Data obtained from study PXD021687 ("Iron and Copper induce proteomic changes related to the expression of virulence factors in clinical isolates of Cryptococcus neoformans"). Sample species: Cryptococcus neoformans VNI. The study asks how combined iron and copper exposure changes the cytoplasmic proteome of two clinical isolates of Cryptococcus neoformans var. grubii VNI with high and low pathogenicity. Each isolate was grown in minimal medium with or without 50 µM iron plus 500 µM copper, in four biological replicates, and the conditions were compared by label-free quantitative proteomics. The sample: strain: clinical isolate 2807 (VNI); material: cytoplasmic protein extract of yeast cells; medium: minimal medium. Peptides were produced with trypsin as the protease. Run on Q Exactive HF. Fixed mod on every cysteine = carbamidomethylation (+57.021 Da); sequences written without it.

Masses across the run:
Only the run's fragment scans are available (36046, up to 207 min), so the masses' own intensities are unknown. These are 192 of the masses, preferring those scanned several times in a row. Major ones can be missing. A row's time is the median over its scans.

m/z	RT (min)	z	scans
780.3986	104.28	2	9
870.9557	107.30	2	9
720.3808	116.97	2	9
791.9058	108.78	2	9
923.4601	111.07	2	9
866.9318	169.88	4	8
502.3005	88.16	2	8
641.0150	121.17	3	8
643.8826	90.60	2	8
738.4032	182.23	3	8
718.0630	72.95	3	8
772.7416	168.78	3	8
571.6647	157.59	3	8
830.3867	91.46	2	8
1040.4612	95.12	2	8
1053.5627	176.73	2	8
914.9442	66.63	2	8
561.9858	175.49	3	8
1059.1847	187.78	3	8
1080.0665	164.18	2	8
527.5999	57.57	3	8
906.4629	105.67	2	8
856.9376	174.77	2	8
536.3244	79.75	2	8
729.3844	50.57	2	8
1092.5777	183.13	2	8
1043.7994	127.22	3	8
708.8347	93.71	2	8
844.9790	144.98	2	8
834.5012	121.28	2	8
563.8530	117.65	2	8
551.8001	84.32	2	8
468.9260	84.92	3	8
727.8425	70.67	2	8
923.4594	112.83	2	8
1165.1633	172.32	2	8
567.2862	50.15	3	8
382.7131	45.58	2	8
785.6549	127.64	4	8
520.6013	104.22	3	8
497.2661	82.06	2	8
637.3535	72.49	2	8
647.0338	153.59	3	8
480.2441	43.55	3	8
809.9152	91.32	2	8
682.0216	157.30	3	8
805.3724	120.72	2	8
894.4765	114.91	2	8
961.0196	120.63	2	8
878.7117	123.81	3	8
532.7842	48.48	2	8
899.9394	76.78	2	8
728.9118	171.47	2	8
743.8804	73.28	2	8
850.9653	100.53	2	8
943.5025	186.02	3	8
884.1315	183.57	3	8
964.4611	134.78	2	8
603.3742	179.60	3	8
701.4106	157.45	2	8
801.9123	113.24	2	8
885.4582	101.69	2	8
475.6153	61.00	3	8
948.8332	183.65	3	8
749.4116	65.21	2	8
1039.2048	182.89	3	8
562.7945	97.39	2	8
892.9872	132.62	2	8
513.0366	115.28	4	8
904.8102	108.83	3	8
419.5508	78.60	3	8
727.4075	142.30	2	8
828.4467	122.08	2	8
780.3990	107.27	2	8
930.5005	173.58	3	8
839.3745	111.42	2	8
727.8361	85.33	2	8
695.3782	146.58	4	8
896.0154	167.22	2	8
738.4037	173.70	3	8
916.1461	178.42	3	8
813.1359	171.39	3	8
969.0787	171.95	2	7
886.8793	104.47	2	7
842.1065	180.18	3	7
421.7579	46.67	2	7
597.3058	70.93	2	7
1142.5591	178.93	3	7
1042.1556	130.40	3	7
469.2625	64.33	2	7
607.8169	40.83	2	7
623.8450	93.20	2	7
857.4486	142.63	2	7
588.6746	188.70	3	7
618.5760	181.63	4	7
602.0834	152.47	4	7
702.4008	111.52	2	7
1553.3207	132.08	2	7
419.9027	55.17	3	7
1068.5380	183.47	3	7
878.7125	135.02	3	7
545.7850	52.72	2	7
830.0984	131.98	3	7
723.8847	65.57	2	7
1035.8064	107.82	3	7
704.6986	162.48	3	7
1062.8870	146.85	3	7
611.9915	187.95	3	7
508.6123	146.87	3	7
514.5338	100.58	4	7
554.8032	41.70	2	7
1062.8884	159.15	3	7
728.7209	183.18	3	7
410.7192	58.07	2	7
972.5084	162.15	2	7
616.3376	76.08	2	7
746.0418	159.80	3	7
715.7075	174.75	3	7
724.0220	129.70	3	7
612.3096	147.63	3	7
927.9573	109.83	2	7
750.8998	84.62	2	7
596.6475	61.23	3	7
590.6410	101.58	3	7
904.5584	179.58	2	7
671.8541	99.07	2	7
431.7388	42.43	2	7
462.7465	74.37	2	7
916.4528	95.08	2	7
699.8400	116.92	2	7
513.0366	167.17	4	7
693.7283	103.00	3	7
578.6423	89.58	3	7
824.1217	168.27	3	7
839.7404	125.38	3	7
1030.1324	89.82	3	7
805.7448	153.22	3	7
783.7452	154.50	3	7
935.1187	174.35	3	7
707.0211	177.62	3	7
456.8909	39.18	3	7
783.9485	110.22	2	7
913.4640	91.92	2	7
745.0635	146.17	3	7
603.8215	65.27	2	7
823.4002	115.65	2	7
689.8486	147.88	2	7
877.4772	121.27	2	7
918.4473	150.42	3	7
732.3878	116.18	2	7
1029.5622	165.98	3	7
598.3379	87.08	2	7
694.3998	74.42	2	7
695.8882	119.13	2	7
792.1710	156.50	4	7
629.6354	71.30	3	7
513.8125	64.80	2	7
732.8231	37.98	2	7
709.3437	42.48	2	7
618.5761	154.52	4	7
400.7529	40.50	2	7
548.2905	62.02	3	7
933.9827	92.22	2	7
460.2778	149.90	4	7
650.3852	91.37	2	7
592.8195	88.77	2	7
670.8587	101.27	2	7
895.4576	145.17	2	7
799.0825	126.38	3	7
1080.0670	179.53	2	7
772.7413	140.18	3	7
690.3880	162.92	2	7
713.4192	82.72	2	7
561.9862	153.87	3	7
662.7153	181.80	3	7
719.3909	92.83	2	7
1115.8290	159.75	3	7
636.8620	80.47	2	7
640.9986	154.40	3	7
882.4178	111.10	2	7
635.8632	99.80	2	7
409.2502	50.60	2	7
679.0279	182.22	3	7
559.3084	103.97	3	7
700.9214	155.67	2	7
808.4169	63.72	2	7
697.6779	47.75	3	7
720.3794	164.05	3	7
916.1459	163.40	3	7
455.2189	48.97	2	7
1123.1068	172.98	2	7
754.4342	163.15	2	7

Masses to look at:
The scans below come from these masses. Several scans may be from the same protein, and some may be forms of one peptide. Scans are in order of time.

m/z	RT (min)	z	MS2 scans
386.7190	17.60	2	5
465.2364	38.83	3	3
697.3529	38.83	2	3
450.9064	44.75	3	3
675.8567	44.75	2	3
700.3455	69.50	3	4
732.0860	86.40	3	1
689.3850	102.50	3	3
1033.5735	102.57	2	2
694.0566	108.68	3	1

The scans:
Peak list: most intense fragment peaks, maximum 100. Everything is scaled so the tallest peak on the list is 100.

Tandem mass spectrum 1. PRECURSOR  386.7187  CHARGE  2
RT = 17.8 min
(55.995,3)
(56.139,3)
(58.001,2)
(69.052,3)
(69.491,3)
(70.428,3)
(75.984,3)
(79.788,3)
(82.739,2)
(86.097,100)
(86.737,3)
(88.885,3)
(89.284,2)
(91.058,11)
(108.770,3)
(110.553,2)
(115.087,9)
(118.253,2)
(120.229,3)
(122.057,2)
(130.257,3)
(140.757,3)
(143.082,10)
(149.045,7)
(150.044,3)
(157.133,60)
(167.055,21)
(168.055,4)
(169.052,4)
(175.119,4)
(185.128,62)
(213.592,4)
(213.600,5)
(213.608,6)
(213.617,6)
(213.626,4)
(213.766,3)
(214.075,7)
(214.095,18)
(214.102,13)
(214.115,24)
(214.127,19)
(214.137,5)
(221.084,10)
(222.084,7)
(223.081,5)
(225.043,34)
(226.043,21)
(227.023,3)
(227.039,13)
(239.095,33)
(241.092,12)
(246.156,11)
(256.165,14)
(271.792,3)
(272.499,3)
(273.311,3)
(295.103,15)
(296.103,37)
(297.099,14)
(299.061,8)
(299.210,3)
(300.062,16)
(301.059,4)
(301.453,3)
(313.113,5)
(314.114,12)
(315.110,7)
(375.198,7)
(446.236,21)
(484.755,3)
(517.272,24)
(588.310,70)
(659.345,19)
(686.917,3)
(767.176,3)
Possible sequences:
- LAAAAEAR [firm]
Peak labels: 86.097 (imm(L/I)), 115.087 (int(AA-CO)), 143.082 (int(AA)), 157.133 (a2), 175.119 (y1), 185.128 (b2), 246.156 (y2), 256.165 (b3), 375.198 (y3), 446.236 (y4), 517.272 (y5), 588.310 (y6), 659.345 (y7)

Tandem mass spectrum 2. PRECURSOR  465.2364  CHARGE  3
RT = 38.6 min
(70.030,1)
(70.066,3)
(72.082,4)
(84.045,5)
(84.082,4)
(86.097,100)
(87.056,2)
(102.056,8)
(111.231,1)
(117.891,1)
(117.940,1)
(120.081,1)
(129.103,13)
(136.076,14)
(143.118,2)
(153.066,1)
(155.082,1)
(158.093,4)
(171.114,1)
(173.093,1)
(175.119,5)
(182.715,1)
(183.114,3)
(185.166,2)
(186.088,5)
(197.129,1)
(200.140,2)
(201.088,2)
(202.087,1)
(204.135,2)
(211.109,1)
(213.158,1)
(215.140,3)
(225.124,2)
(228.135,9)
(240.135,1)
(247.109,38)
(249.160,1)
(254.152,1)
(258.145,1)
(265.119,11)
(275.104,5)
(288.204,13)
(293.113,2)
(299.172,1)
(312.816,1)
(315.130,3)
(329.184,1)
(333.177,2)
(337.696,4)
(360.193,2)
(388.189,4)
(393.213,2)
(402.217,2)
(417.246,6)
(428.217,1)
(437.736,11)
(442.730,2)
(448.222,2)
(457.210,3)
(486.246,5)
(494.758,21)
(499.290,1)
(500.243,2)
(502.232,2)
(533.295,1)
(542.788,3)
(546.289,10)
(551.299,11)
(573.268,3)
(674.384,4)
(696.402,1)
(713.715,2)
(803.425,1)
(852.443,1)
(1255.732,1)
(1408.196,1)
Possible sequences:
- EYLNAEKEEIR [firm]
Peak labels: 84.045 (imm(E-H2O)), 84.082 (imm(K-NH3)), 86.097 (imm(L/I)), 87.056 (imm(N)), 102.056 (a1), 136.076 (imm(Y)), 158.093 (y1-NH3), 173.093 (int(AE-CO)), 175.119 (y1), 186.088 (int(NA)), 200.140 (int(LN-CO)), 201.088 (int(AE)), 228.135 (int(LN)), 240.135 (int(EK-H2O)), 258.145 (int(EK)), 265.119 (a2), 275.104 (b2-H2O), 288.204 (y2), 293.113 (b2), 299.172 (int(LNA)), 315.130 (int(NAE)), 329.184 (y5-NH3^2+), 337.696 (y5^2+), 388.189 (b3-H2O), 393.213 (y6-H2O^2+), 402.217 (y6^2+), 417.246 (y3), 428.217 (int(LNAE)), 437.736 (y7^2+), 486.246 (y8-NH3^2+), 494.758 (y8^2+), 502.232 (b4-H2O), 542.788 (y9-NH3^2+), 546.289 (y4), 551.299 (y9^2+), 573.268 (b5-H2O), 674.384 (y5), 803.425 (y6)

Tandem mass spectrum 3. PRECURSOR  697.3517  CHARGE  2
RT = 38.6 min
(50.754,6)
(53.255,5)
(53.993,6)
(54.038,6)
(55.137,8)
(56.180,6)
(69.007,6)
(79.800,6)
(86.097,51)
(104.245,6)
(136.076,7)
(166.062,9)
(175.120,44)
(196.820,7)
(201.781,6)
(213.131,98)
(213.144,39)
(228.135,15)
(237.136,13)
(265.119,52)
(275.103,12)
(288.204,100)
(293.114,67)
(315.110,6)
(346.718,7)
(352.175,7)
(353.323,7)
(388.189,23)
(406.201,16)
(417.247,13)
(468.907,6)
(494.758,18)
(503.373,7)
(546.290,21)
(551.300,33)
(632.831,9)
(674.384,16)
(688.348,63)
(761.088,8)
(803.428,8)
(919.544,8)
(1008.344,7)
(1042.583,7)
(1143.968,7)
Same neutral mass as scan 2, at another charge and at about the same time. Shared peaks include scan 2's y1, y2, y3, y4, y5, y6, y8^2+ and y9^2+.
Possible sequences:
- EYLNAEKEEIR [firm]
Peak labels: 86.097 (imm(L/I)), 136.076 (imm(Y)), 175.120 (y1), 228.135 (int(LN)), 265.119 (a2), 275.103 (b2-H2O), 288.204 (y2), 293.114 (b2), 388.189 (b3-H2O), 406.201 (b3), 417.247 (y3), 494.758 (y8^2+), 546.290 (y4), 551.300 (y9^2+), 632.831 (y10^2+), 674.384 (y5), 688.348 (precursor-H2O^2+), 803.428 (y6)

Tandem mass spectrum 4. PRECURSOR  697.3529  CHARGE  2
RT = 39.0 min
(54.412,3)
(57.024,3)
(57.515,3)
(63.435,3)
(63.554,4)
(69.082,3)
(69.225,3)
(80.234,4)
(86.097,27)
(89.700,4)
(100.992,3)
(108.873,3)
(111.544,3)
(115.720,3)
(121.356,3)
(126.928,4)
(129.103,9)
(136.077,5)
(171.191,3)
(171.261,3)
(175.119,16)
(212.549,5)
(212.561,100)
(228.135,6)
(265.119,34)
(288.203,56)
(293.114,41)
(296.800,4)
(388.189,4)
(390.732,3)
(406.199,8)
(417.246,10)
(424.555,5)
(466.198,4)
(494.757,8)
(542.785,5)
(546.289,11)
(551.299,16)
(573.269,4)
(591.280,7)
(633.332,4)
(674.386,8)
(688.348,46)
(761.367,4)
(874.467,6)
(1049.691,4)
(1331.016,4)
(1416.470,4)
Same precursor as scan 3 and at about the same time. Recurring here: that scan's b3, y1, y2, y3, y4, y5, y8^2+ and y9^2+.
Possible sequences:
- EYLNAEKEEIR [firm]
Peak labels: 86.097 (imm(L/I)), 136.077 (imm(Y)), 175.119 (y1), 228.135 (int(LN)), 265.119 (a2), 288.203 (y2), 293.114 (b2), 388.189 (b3-H2O), 406.199 (b3), 417.246 (y3), 494.757 (y8^2+), 542.785 (y9-NH3^2+), 546.289 (y4), 551.299 (y9^2+), 573.269 (b5-H2O), 591.280 (b5), 674.386 (y5), 688.348 (precursor-H2O^2+), 874.467 (y7)

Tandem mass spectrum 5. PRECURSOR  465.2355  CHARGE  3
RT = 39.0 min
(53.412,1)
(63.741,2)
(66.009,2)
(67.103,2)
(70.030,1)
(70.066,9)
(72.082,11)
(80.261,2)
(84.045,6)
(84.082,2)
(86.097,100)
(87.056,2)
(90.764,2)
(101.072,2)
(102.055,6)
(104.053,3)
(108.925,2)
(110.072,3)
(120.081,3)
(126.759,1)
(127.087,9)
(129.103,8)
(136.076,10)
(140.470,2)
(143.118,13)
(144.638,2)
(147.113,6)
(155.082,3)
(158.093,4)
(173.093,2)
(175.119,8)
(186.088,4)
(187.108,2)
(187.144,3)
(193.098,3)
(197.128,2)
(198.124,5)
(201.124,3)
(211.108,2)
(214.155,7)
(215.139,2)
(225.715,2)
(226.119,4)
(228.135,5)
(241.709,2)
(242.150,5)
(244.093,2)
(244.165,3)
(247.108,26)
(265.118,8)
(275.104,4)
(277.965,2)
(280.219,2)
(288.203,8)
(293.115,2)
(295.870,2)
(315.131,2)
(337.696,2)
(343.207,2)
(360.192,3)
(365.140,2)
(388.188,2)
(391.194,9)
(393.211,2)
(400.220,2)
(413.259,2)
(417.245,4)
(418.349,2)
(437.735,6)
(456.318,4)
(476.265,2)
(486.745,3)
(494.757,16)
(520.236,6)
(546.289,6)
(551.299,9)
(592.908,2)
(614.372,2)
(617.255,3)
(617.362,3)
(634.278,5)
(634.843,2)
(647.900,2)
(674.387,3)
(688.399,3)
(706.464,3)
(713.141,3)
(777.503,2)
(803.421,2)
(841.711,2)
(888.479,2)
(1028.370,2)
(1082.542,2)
The same precursor as scan 2 and at about the same time. The peaks in common include scan 2's y3, y4, y5, y5^2+, y6, y7^2+, y8^2+ and y9^2+.
Possible sequences:
- EYLNAEKEEIR [firm]
Peak labels: 84.045 (imm(E-H2O)), 84.082 (imm(K-NH3)), 86.097 (imm(L/I)), 87.056 (imm(N)), 102.055 (a1), 136.076 (imm(Y)), 158.093 (y1-NH3), 175.119 (y1), 186.088 (int(NA)), 228.135 (int(LN)), 265.118 (a2), 275.104 (b2-H2O), 288.203 (y2), 293.115 (b2), 315.131 (int(NAE)), 337.696 (y5^2+), 388.188 (b3-H2O), 393.211 (y6-H2O^2+), 400.220 (y3-NH3), 417.245 (y3), 437.735 (y7^2+), 494.757 (y8^2+), 520.236 (b4), 546.289 (y4), 551.299 (y9^2+), 674.387 (y5), 803.421 (y6)

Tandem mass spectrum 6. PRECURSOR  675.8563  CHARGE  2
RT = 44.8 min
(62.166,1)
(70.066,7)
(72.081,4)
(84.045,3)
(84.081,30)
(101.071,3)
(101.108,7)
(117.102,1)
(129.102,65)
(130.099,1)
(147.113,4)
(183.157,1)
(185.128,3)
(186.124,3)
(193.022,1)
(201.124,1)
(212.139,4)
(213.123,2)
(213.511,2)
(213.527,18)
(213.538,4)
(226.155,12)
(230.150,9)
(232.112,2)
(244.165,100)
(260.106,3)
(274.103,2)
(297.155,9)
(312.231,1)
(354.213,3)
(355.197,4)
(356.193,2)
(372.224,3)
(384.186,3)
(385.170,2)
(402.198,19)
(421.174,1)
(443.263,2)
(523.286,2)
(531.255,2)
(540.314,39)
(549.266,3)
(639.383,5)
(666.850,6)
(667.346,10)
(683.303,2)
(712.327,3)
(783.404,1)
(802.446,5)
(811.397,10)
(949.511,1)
Possible sequences:
- KTGDFYVPAQPK [firm]
Peak labels: 70.066 (imm(P)), 72.081 (imm(V)), 84.045 (imm(Q-NH3)), 84.081 (imm(K-NH3)), 101.071 (imm(Q)), 101.108 (a1), 129.102 (y1-H2O), 147.113 (y1), 212.139 (b2-H2O), 213.123 (b2-NH3), 226.155 (y2-H2O), 230.150 (b2), 244.165 (y2), 274.103 (int(TGD)), 297.155 (int(PAQ)), 354.213 (y3-H2O), 355.197 (y3-NH3), 372.224 (y3), 384.186 (b4-H2O), 385.170 (b4-NH3), 402.198 (b4), 421.174 (int(TGDF)), 443.263 (y4), 523.286 (y5-NH3), 531.255 (b5-H2O), 540.314 (y5), 549.266 (b5), 639.383 (y6), 666.850 (precursor-H2O^2+), 667.346 (precursor-NH3^2+), 712.327 (b6), 783.404 (a7), 802.446 (y7), 811.397 (b7), 949.511 (y8)

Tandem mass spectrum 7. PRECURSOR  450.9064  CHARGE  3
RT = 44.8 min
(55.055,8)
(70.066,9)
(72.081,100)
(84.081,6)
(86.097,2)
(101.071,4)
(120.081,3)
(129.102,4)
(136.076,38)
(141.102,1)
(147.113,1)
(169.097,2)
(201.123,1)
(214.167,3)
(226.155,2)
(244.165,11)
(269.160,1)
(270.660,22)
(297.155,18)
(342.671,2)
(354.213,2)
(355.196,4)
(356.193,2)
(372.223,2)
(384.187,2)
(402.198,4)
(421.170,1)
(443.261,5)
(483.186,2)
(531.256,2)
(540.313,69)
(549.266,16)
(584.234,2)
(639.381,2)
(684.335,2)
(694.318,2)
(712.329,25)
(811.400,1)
Same neutral mass as scan 6, at another charge and at about the same time. The peaks in common include scan 6's b6, b7, y1, y2, y3, y4, y5 and y6.
Possible sequences:
- KTGDFYVPAQPK [firm]
Peak labels: 70.066 (imm(P)), 72.081 (imm(V)), 84.081 (imm(K-NH3)), 101.071 (imm(Q)), 120.081 (imm(F)), 129.102 (y1-H2O), 136.076 (imm(Y)), 141.102 (int(PA-CO)), 147.113 (y1), 169.097 (int(PA)), 226.155 (y2-H2O), 244.165 (y2), 269.160 (b3-H2O), 270.660 (y5^2+), 297.155 (int(PAQ)), 354.213 (y3-H2O), 355.196 (y3-NH3), 372.223 (y3), 384.187 (b4-H2O), 402.198 (b4), 421.170 (int(TGDF)), 443.261 (y4), 483.186 (int(GDFY)), 531.256 (b5-H2O), 540.313 (y5), 549.266 (b5), 639.381 (y6), 684.335 (a6), 694.318 (b6-H2O), 712.329 (b6), 811.400 (b7)

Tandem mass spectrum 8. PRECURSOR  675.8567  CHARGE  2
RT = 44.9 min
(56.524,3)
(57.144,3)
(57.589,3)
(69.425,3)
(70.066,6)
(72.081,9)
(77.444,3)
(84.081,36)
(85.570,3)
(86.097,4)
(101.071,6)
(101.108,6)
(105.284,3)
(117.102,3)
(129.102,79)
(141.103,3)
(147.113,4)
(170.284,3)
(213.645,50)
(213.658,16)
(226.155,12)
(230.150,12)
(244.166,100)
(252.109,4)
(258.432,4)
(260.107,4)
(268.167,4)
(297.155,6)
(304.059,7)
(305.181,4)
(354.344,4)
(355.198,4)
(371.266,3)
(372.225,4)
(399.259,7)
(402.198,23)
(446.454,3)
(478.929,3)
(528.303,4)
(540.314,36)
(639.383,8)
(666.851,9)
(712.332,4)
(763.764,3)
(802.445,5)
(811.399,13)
The same precursor as scan 6 and at about the same time. Recurring here: that scan's b6, b7, y1, y2, y3, y5, y6 and y7.
Possible sequences:
- KTGDFYVPAQPK [firm]
Peak labels: 70.066 (imm(P)), 72.081 (imm(V)), 84.081 (imm(K-NH3)), 101.071 (imm(Q)), 101.108 (a1), 129.102 (y1-H2O), 147.113 (y1), 226.155 (y2-H2O), 230.150 (b2), 244.166 (y2), 268.167 (int(VPA)), 297.155 (int(PAQ)), 355.198 (y3-NH3), 372.225 (y3), 402.198 (b4), 540.314 (y5), 639.383 (y6), 666.851 (precursor-H2O^2+), 712.332 (b6), 802.445 (y7), 811.399 (b7)

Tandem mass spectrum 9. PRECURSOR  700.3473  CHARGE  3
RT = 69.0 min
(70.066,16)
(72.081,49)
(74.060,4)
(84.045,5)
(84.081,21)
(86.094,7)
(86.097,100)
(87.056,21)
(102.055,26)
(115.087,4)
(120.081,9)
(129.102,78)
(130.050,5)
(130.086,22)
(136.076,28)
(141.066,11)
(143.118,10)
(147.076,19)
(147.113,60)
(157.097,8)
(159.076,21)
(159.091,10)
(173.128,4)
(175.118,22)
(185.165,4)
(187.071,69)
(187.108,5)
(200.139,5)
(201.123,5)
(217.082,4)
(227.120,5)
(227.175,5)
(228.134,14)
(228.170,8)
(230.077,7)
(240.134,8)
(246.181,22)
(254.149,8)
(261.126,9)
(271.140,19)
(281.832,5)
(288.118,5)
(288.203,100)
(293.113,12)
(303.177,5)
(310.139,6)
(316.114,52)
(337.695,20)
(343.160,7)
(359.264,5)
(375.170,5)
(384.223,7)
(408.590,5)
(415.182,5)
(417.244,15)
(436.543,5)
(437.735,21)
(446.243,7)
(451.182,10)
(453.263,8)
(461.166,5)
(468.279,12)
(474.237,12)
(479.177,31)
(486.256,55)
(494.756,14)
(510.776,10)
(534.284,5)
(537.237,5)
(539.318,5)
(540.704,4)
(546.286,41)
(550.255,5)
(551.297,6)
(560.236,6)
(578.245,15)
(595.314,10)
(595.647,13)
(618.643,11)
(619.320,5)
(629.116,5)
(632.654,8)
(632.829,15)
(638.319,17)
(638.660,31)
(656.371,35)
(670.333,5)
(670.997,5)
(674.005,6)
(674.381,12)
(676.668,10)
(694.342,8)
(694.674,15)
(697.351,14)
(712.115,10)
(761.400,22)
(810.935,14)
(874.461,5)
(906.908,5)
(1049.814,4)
Relative to scan 4, the neutral mass is about 705.33 Da heavier. Shared peaks include that scan's y1, y2, y3, y4, y5, y7, y8^2+ and y9^2+.
Possible sequences:
- ADEYVKEYLNAEKEEIR [firm]
Peak labels: 72.081 (imm(V)), 84.045 (imm(E-H2O)), 84.081 (imm(K-NH3)), 86.097 (imm(L/I)), 87.056 (imm(N)), 102.055 (imm(E)), 136.076 (imm(Y)), 159.076 (a2), 175.118 (y1), 187.071 (b2), 200.139 (int(LN-CO)), 228.134 (int(LN)), 228.170 (int(VK)), 288.118 (a3), 288.203 (y2), 293.113 (int(EY)), 316.114 (b3), 337.695 (y5^2+), 417.244 (y3), 437.735 (y7^2+), 451.182 (a4), 461.166 (b4-H2O), 479.177 (b4), 494.756 (y8^2+), 546.286 (y4), 551.297 (y9^2+), 560.236 (b5-H2O), 578.245 (b5), 595.314 (y14^3+), 595.647 (y14^3+ iso1), 632.829 (y10^2+), 656.371 (y5-H2O), 674.381 (y5), 676.668 (y16^3+), 694.342 (precursor-H2O^3+), 694.674 (precursor-NH3^3+), 697.351 (y11^2+), 761.400 (y12^2+), 810.935 (y13^2+), 874.461 (y7)

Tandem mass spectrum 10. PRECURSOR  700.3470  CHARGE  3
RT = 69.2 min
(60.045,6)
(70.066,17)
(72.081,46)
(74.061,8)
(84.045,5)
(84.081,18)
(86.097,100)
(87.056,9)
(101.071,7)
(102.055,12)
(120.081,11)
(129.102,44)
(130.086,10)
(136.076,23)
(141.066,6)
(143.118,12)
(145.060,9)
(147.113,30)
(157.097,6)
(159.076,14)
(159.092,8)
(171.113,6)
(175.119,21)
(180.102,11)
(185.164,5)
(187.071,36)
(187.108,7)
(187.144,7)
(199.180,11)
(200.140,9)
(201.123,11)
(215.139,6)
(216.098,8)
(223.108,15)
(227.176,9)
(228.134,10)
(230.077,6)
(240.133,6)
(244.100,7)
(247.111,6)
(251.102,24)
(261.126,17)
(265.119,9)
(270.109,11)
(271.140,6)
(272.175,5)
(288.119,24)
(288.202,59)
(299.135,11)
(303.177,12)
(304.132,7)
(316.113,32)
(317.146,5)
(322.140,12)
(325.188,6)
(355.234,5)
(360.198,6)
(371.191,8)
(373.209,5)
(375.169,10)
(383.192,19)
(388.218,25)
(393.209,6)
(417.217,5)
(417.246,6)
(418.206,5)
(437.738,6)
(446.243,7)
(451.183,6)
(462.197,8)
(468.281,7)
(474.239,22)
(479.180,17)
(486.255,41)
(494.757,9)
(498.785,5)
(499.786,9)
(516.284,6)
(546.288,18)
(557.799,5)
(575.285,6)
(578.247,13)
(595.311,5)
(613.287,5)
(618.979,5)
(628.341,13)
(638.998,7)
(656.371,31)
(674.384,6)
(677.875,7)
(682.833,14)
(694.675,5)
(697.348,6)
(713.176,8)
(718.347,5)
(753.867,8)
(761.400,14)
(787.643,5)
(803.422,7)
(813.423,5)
Same precursor as scan 9 and at about the same time. Shared peaks include scan 9's y3, y4, y5, y7^2+, y8^2+, y11^2+, y12^2+ and y14^3+.
Possible sequences:
- ADEYVKEYLNAEKEEIR [firm]
Peak labels: 72.081 (imm(V)), 84.045 (imm(E-H2O)), 84.081 (imm(K-NH3)), 86.097 (imm(L/I)), 87.056 (imm(N)), 102.055 (imm(E)), 136.076 (imm(Y)), 159.076 (a2), 175.119 (y1), 187.071 (b2), 288.119 (a3), 288.202 (y2), 316.113 (b3), 393.209 (y6-H2O^2+), 417.246 (y3), 437.738 (y7^2+), 451.183 (a4), 479.180 (b4), 494.757 (y8^2+), 546.288 (y4), 578.247 (b5), 595.311 (y14^3+), 613.287 (b10^2+), 656.371 (y5-H2O), 674.384 (y5), 694.675 (precursor-NH3^3+), 697.348 (y11^2+), 761.400 (y12^2+), 803.422 (y6)

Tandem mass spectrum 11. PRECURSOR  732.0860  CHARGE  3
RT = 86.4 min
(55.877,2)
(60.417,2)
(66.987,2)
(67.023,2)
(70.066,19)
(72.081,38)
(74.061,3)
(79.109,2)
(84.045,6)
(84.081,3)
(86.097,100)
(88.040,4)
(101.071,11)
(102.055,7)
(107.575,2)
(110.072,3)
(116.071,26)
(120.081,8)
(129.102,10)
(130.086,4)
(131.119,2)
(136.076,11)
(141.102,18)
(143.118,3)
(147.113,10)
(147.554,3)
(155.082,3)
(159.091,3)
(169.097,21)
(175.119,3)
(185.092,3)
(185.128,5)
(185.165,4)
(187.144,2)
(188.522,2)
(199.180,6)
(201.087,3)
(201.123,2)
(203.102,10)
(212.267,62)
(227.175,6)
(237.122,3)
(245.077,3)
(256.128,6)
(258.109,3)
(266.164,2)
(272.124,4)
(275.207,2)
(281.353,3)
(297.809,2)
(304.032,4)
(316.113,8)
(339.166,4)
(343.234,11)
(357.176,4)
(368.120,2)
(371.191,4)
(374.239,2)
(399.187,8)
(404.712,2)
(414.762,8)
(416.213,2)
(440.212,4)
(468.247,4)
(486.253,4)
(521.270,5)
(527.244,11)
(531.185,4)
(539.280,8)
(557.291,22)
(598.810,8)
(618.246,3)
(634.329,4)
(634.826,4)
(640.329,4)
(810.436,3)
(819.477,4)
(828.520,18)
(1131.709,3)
Possible sequences:
- APSTTVPTAEQIAVPETLLKK [good]
Peak labels: 70.066 (imm(P)), 72.081 (imm(V)), 74.061 (y1^2+), 84.045 (imm(E-H2O)), 84.081 (imm(K-NH3)), 86.097 (imm(L/I)), 101.071 (imm(Q)), 102.055 (imm(E)), 129.102 (y1-H2O), 130.086 (y1-NH3), 141.102 (a2), 147.113 (y1), 169.097 (b2), 185.092 (int(PS)), 185.128 (int(IA)), 199.180 (int(LL-CO)), 201.087 (int(AE)), 201.123 (int(TV)), 203.102 (int(TT)), 227.175 (int(LL)), 256.128 (b3), 258.109 (int(EQ)), 275.207 (y2), 339.166 (b4-H2O), 357.176 (b4), 371.191 (int(EQI)), 399.187 (int(PTAE)), 414.762 (y7^2+), 440.212 (b5-H2O), 486.253 (int(PSTTV)), 527.244 (int(PTAEQ)), 539.280 (b6-H2O), 557.291 (b6), 640.329 (int(PTAEQI)), 819.477 (y15^2+), 828.520 (y7)

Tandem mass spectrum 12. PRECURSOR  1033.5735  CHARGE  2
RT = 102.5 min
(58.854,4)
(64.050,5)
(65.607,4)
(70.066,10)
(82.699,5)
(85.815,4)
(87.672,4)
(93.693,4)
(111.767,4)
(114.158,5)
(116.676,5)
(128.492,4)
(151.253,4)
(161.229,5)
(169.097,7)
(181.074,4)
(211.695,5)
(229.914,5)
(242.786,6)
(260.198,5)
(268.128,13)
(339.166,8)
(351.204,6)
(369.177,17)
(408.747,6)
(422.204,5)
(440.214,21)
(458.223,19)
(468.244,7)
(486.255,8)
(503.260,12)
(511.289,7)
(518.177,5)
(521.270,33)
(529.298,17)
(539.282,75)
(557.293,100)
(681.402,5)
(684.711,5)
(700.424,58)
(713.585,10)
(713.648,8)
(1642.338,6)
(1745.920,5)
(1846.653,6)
Against scan 11, this peptide measures about 128.10 Da lighter. Recurring here: scan 11's b2 and b6. Moved by the same mass: scan 11's y7 to 700.424 (y6 here).
Possible sequences:
- APSTTVPTAEQIAVPETLLK [good]
Peak labels: 70.066 (imm(P)), 169.097 (b2), 260.198 (y2), 339.166 (b4-H2O), 440.214 (b5-H2O), 458.223 (b5), 486.255 (int(PSTTV)), 529.298 (a6), 539.282 (b6-H2O), 557.293 (b6), 700.424 (y6)

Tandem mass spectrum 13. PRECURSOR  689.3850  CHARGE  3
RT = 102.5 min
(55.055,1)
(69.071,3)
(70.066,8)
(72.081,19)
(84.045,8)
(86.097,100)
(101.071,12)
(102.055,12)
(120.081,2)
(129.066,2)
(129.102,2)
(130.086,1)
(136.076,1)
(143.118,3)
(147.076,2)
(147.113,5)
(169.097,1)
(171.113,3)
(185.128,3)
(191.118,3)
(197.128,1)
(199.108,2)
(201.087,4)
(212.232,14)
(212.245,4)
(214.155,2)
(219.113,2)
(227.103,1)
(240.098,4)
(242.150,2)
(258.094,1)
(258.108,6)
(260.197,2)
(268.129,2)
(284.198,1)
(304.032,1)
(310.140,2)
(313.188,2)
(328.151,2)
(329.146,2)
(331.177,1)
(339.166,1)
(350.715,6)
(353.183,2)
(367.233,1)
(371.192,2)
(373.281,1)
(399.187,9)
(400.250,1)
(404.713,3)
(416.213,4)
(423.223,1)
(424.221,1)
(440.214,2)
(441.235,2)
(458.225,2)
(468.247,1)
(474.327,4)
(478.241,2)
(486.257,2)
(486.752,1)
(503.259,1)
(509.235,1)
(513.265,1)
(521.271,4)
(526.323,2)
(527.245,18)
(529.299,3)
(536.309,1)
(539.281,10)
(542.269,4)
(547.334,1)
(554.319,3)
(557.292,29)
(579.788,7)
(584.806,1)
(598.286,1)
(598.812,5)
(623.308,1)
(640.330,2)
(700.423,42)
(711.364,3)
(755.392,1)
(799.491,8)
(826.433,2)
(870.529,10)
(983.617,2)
Same neutral mass as scan 12, at another charge and at about the same time. Shared peaks include scan 12's b2, b5, b6, y2 and y6.
Possible sequences:
- APSTTVPTAEQIAVPETLLK [firm]
Peak labels: 70.066 (imm(P)), 72.081 (imm(V)), 84.045 (imm(E-H2O)), 86.097 (imm(L/I)), 101.071 (imm(Q)), 102.055 (imm(E)), 129.102 (y1-H2O), 130.086 (y1-NH3), 143.118 (int(AV-CO)), 147.113 (y1), 169.097 (b2), 171.113 (int(AV)), 185.128 (int(IA)), 197.128 (int(VP)), 199.108 (int(PT)), 201.087 (int(AE)), 214.155 (int(QI-CO)), 227.103 (int(PE)), 240.098 (int(EQ-H2O)), 242.150 (int(QI)), 258.108 (int(EQ)), 260.197 (y2), 284.198 (int(IAV)), 310.140 (int(PET-H2O)), 313.188 (int(QIA)), 328.151 (int(PET)), 329.146 (int(AEQ)), 339.166 (b4-H2O), 350.715 (y6^2+), 353.183 (int(EQI-H2O)), 371.192 (int(EQI)), 373.281 (y3), 399.187 (int(PTAE)), 400.250 (y7^2+), 440.214 (b5-H2O), 441.235 (int(PETL)), 458.225 (b5), 474.327 (y4), 486.257 (int(PSTTV)), 527.245 (int(PTAEQ)), 529.299 (a6), 539.281 (b6-H2O), 547.334 (y10-H2O^2+), 554.319 (int(PETLL)), 557.292 (b6), 640.330 (int(PTAEQI)), 700.423 (y6), 755.392 (b8), 799.491 (y7), 826.433 (b9), 870.529 (y8), 983.617 (y9)

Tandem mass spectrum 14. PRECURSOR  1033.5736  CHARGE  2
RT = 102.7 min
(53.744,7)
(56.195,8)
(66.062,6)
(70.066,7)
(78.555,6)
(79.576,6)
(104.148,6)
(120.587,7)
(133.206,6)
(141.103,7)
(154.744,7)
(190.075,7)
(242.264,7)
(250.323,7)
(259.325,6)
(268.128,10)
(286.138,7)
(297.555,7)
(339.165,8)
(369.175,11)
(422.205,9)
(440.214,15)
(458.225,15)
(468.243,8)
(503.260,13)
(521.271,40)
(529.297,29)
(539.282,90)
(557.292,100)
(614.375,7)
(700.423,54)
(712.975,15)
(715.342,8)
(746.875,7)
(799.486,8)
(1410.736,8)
Same precursor as scan 12 and at about the same time. Shared peaks include scan 12's b5, b6 and y6.
Possible sequences:
- APSTTVPTAEQIAVPETLLK [tentative]
Peak labels: 70.066 (imm(P)), 141.103 (a2), 268.128 (int(PST-H2O)), 286.138 (int(PST)), 339.165 (b4-H2O), 440.214 (b5-H2O), 458.225 (b5), 529.297 (a6), 539.282 (b6-H2O), 557.292 (b6), 700.423 (y6), 799.486 (y7)

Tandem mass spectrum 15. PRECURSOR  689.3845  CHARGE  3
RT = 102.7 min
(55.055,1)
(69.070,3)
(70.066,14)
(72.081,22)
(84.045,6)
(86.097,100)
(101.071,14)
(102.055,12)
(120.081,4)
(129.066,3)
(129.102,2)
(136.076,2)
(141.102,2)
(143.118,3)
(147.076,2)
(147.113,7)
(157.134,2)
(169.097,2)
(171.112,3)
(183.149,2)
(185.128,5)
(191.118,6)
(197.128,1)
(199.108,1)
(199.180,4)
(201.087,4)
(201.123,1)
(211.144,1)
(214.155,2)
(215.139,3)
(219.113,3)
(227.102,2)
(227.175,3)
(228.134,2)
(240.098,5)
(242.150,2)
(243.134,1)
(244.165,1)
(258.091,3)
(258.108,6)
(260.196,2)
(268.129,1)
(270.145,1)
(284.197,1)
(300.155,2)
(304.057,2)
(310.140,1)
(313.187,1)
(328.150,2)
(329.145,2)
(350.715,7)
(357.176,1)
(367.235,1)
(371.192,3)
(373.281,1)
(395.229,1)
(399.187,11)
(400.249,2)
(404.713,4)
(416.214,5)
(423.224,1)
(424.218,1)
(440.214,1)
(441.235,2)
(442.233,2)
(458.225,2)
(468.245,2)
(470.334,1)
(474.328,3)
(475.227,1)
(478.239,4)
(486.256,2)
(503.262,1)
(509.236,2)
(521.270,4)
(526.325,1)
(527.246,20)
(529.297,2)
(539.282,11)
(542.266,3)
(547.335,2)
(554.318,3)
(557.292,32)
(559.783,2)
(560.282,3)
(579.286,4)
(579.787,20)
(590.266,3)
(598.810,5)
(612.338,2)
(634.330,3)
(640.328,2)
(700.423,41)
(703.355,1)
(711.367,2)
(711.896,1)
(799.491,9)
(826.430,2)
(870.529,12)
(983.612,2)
The same neutral mass as scan 12, in a different charge state and at about the same time. Shared peaks include scan 12's b2, b5, b6, y2 and y6.
Possible sequences:
- APSTTVPTAEQIAVPETLLK [firm]
Peak labels: 70.066 (imm(P)), 72.081 (imm(V)), 84.045 (imm(E-H2O)), 86.097 (imm(L/I)), 101.071 (imm(Q)), 102.055 (imm(E)), 129.102 (y1-H2O), 141.102 (a2), 143.118 (int(AV-CO)), 147.113 (y1), 157.134 (int(IA-CO)), 169.097 (b2), 171.112 (int(AV)), 185.128 (int(IA)), 197.128 (int(VP)), 199.108 (int(PT)), 199.180 (int(LL-CO)), 201.087 (int(AE)), 201.123 (int(TV)), 214.155 (int(QI-CO)), 215.139 (int(TL)), 227.102 (int(PE)), 227.175 (int(LL)), 228.134 (a3), 240.098 (int(EQ-H2O)), 242.150 (int(QI)), 258.108 (int(EQ)), 260.196 (y2), 270.145 (int(PTA)), 284.197 (int(IAV)), 310.140 (int(PET-H2O)), 313.187 (int(QIA)), 328.150 (int(PET)), 329.145 (int(AEQ)), 350.715 (y6^2+), 357.176 (b4), 371.192 (int(EQI)), 373.281 (y3), 399.187 (int(PTAE)), 400.249 (y7^2+), 440.214 (b5-H2O), 441.235 (int(PETL)), 458.225 (b5), 474.328 (y4), 486.256 (int(PSTTV)), 527.246 (int(PTAEQ)), 529.297 (a6), 539.282 (b6-H2O), 547.335 (y10-H2O^2+), 554.318 (int(PETLL)), 557.292 (b6), 640.328 (int(PTAEQI)), 700.423 (y6), 799.491 (y7), 826.430 (b9), 870.529 (y8), 983.612 (y9)

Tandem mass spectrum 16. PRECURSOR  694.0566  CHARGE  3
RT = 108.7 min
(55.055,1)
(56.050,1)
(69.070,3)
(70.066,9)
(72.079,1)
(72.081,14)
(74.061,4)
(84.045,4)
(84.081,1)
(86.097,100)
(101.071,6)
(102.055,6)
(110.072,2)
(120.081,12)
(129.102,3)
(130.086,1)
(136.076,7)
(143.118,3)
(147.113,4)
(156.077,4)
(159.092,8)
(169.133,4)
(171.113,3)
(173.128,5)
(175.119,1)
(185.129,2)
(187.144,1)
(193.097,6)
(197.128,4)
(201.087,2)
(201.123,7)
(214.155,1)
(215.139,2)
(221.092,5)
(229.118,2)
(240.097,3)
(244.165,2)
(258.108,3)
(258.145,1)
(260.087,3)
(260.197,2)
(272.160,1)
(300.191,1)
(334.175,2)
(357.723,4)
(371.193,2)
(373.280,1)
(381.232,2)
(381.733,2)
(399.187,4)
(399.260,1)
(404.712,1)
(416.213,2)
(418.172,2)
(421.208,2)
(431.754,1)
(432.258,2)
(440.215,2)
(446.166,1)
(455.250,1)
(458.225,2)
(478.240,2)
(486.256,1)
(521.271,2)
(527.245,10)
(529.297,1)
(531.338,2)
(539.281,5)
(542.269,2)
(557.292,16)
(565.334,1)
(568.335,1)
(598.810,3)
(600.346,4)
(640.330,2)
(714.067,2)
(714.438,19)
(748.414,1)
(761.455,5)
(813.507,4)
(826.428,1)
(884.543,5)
Possible sequences:
- APSTTVPTAEQIAVPE[Methyl]TLLK [tentative]
Peak labels: 70.066 (imm(P)), 72.081 (imm(V)), 74.061 (y1^2+), 84.045 (imm(E-H2O)), 84.081 (imm(K-NH3)), 86.097 (imm(L/I)), 101.071 (imm(Q)), 102.055 (imm(E)), 129.102 (y1-H2O), 130.086 (y1-NH3), 143.118 (int(AV-CO)), 147.113 (y1), 169.133 (int(VP-CO)), 171.113 (int(AV)), 173.128 (int(TV-CO)), 185.129 (int(IA)), 187.144 (y3^2+), 197.128 (int(VP)), 201.087 (int(AE)), 201.123 (int(TV)), 215.139 (int(TL)), 240.097 (int(EQ-H2O)), 258.108 (int(EQ)), 260.197 (y2), 300.191 (y5-H2O^2+), 357.723 (y6^2+), 371.193 (int(EQI)), 373.280 (y3), 399.187 (int(PTAE)), 440.215 (b5-H2O), 455.250 (int(PE[Methyl]TL)), 458.225 (b5), 486.256 (int(PSTTV)), 527.245 (int(PTAEQ)), 529.297 (a6), 539.281 (b6-H2O), 557.292 (b6), 568.335 (int(PE[Methyl]TLL)), 640.330 (int(PTAEQI)), 714.438 (y6), 813.507 (y7), 826.428 (b9), 884.543 (y8)

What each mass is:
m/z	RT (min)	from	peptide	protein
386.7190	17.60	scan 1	LAAAAEAR	Large subunit ribosomal protein L7e (J9VM66)
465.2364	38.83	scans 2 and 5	EYLNAEKEEIR	Large subunit ribosomal protein L7e (J9VM66)
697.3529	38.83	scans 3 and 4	EYLNAEKEEIR	Large subunit ribosomal protein L7e (J9VM66)
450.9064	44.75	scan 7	KTGDFYVPAQPK	Large subunit ribosomal protein L7e (J9VM66)
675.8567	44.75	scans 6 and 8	KTGDFYVPAQPK	Large subunit ribosomal protein L7e (J9VM66)
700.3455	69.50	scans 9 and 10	ADEYVKEYLNAEKEEIR	Large subunit ribosomal protein L7e (J9VM66)
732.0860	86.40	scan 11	APSTTVPTAEQIAVPETLLKK	Large subunit ribosomal protein L7e (J9VM66)
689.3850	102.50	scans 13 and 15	APSTTVPTAEQIAVPETLLK	Large subunit ribosomal protein L7e (J9VM66)
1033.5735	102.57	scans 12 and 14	APSTTVPTAEQIAVPETLLK	Large subunit ribosomal protein L7e (J9VM66)
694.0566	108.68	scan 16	APSTTVPTAEQIAVPE[Methyl]TLLK (only a guess)	Large subunit ribosomal protein L7e (J9VM66), if the peptide is right

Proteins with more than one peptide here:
- Scans 1, 2, 3, 4, 5, 6, 7, 8, 9, 10, 11, 12, 13 and 15: 6 peptides of Large subunit ribosomal protein L7e (CNAG_00656, J9VM66). These scans cover residues 2-22, 34-41, 55-71 and 78-89 of its 250 residues. Scans 14 and 16 may belong here too.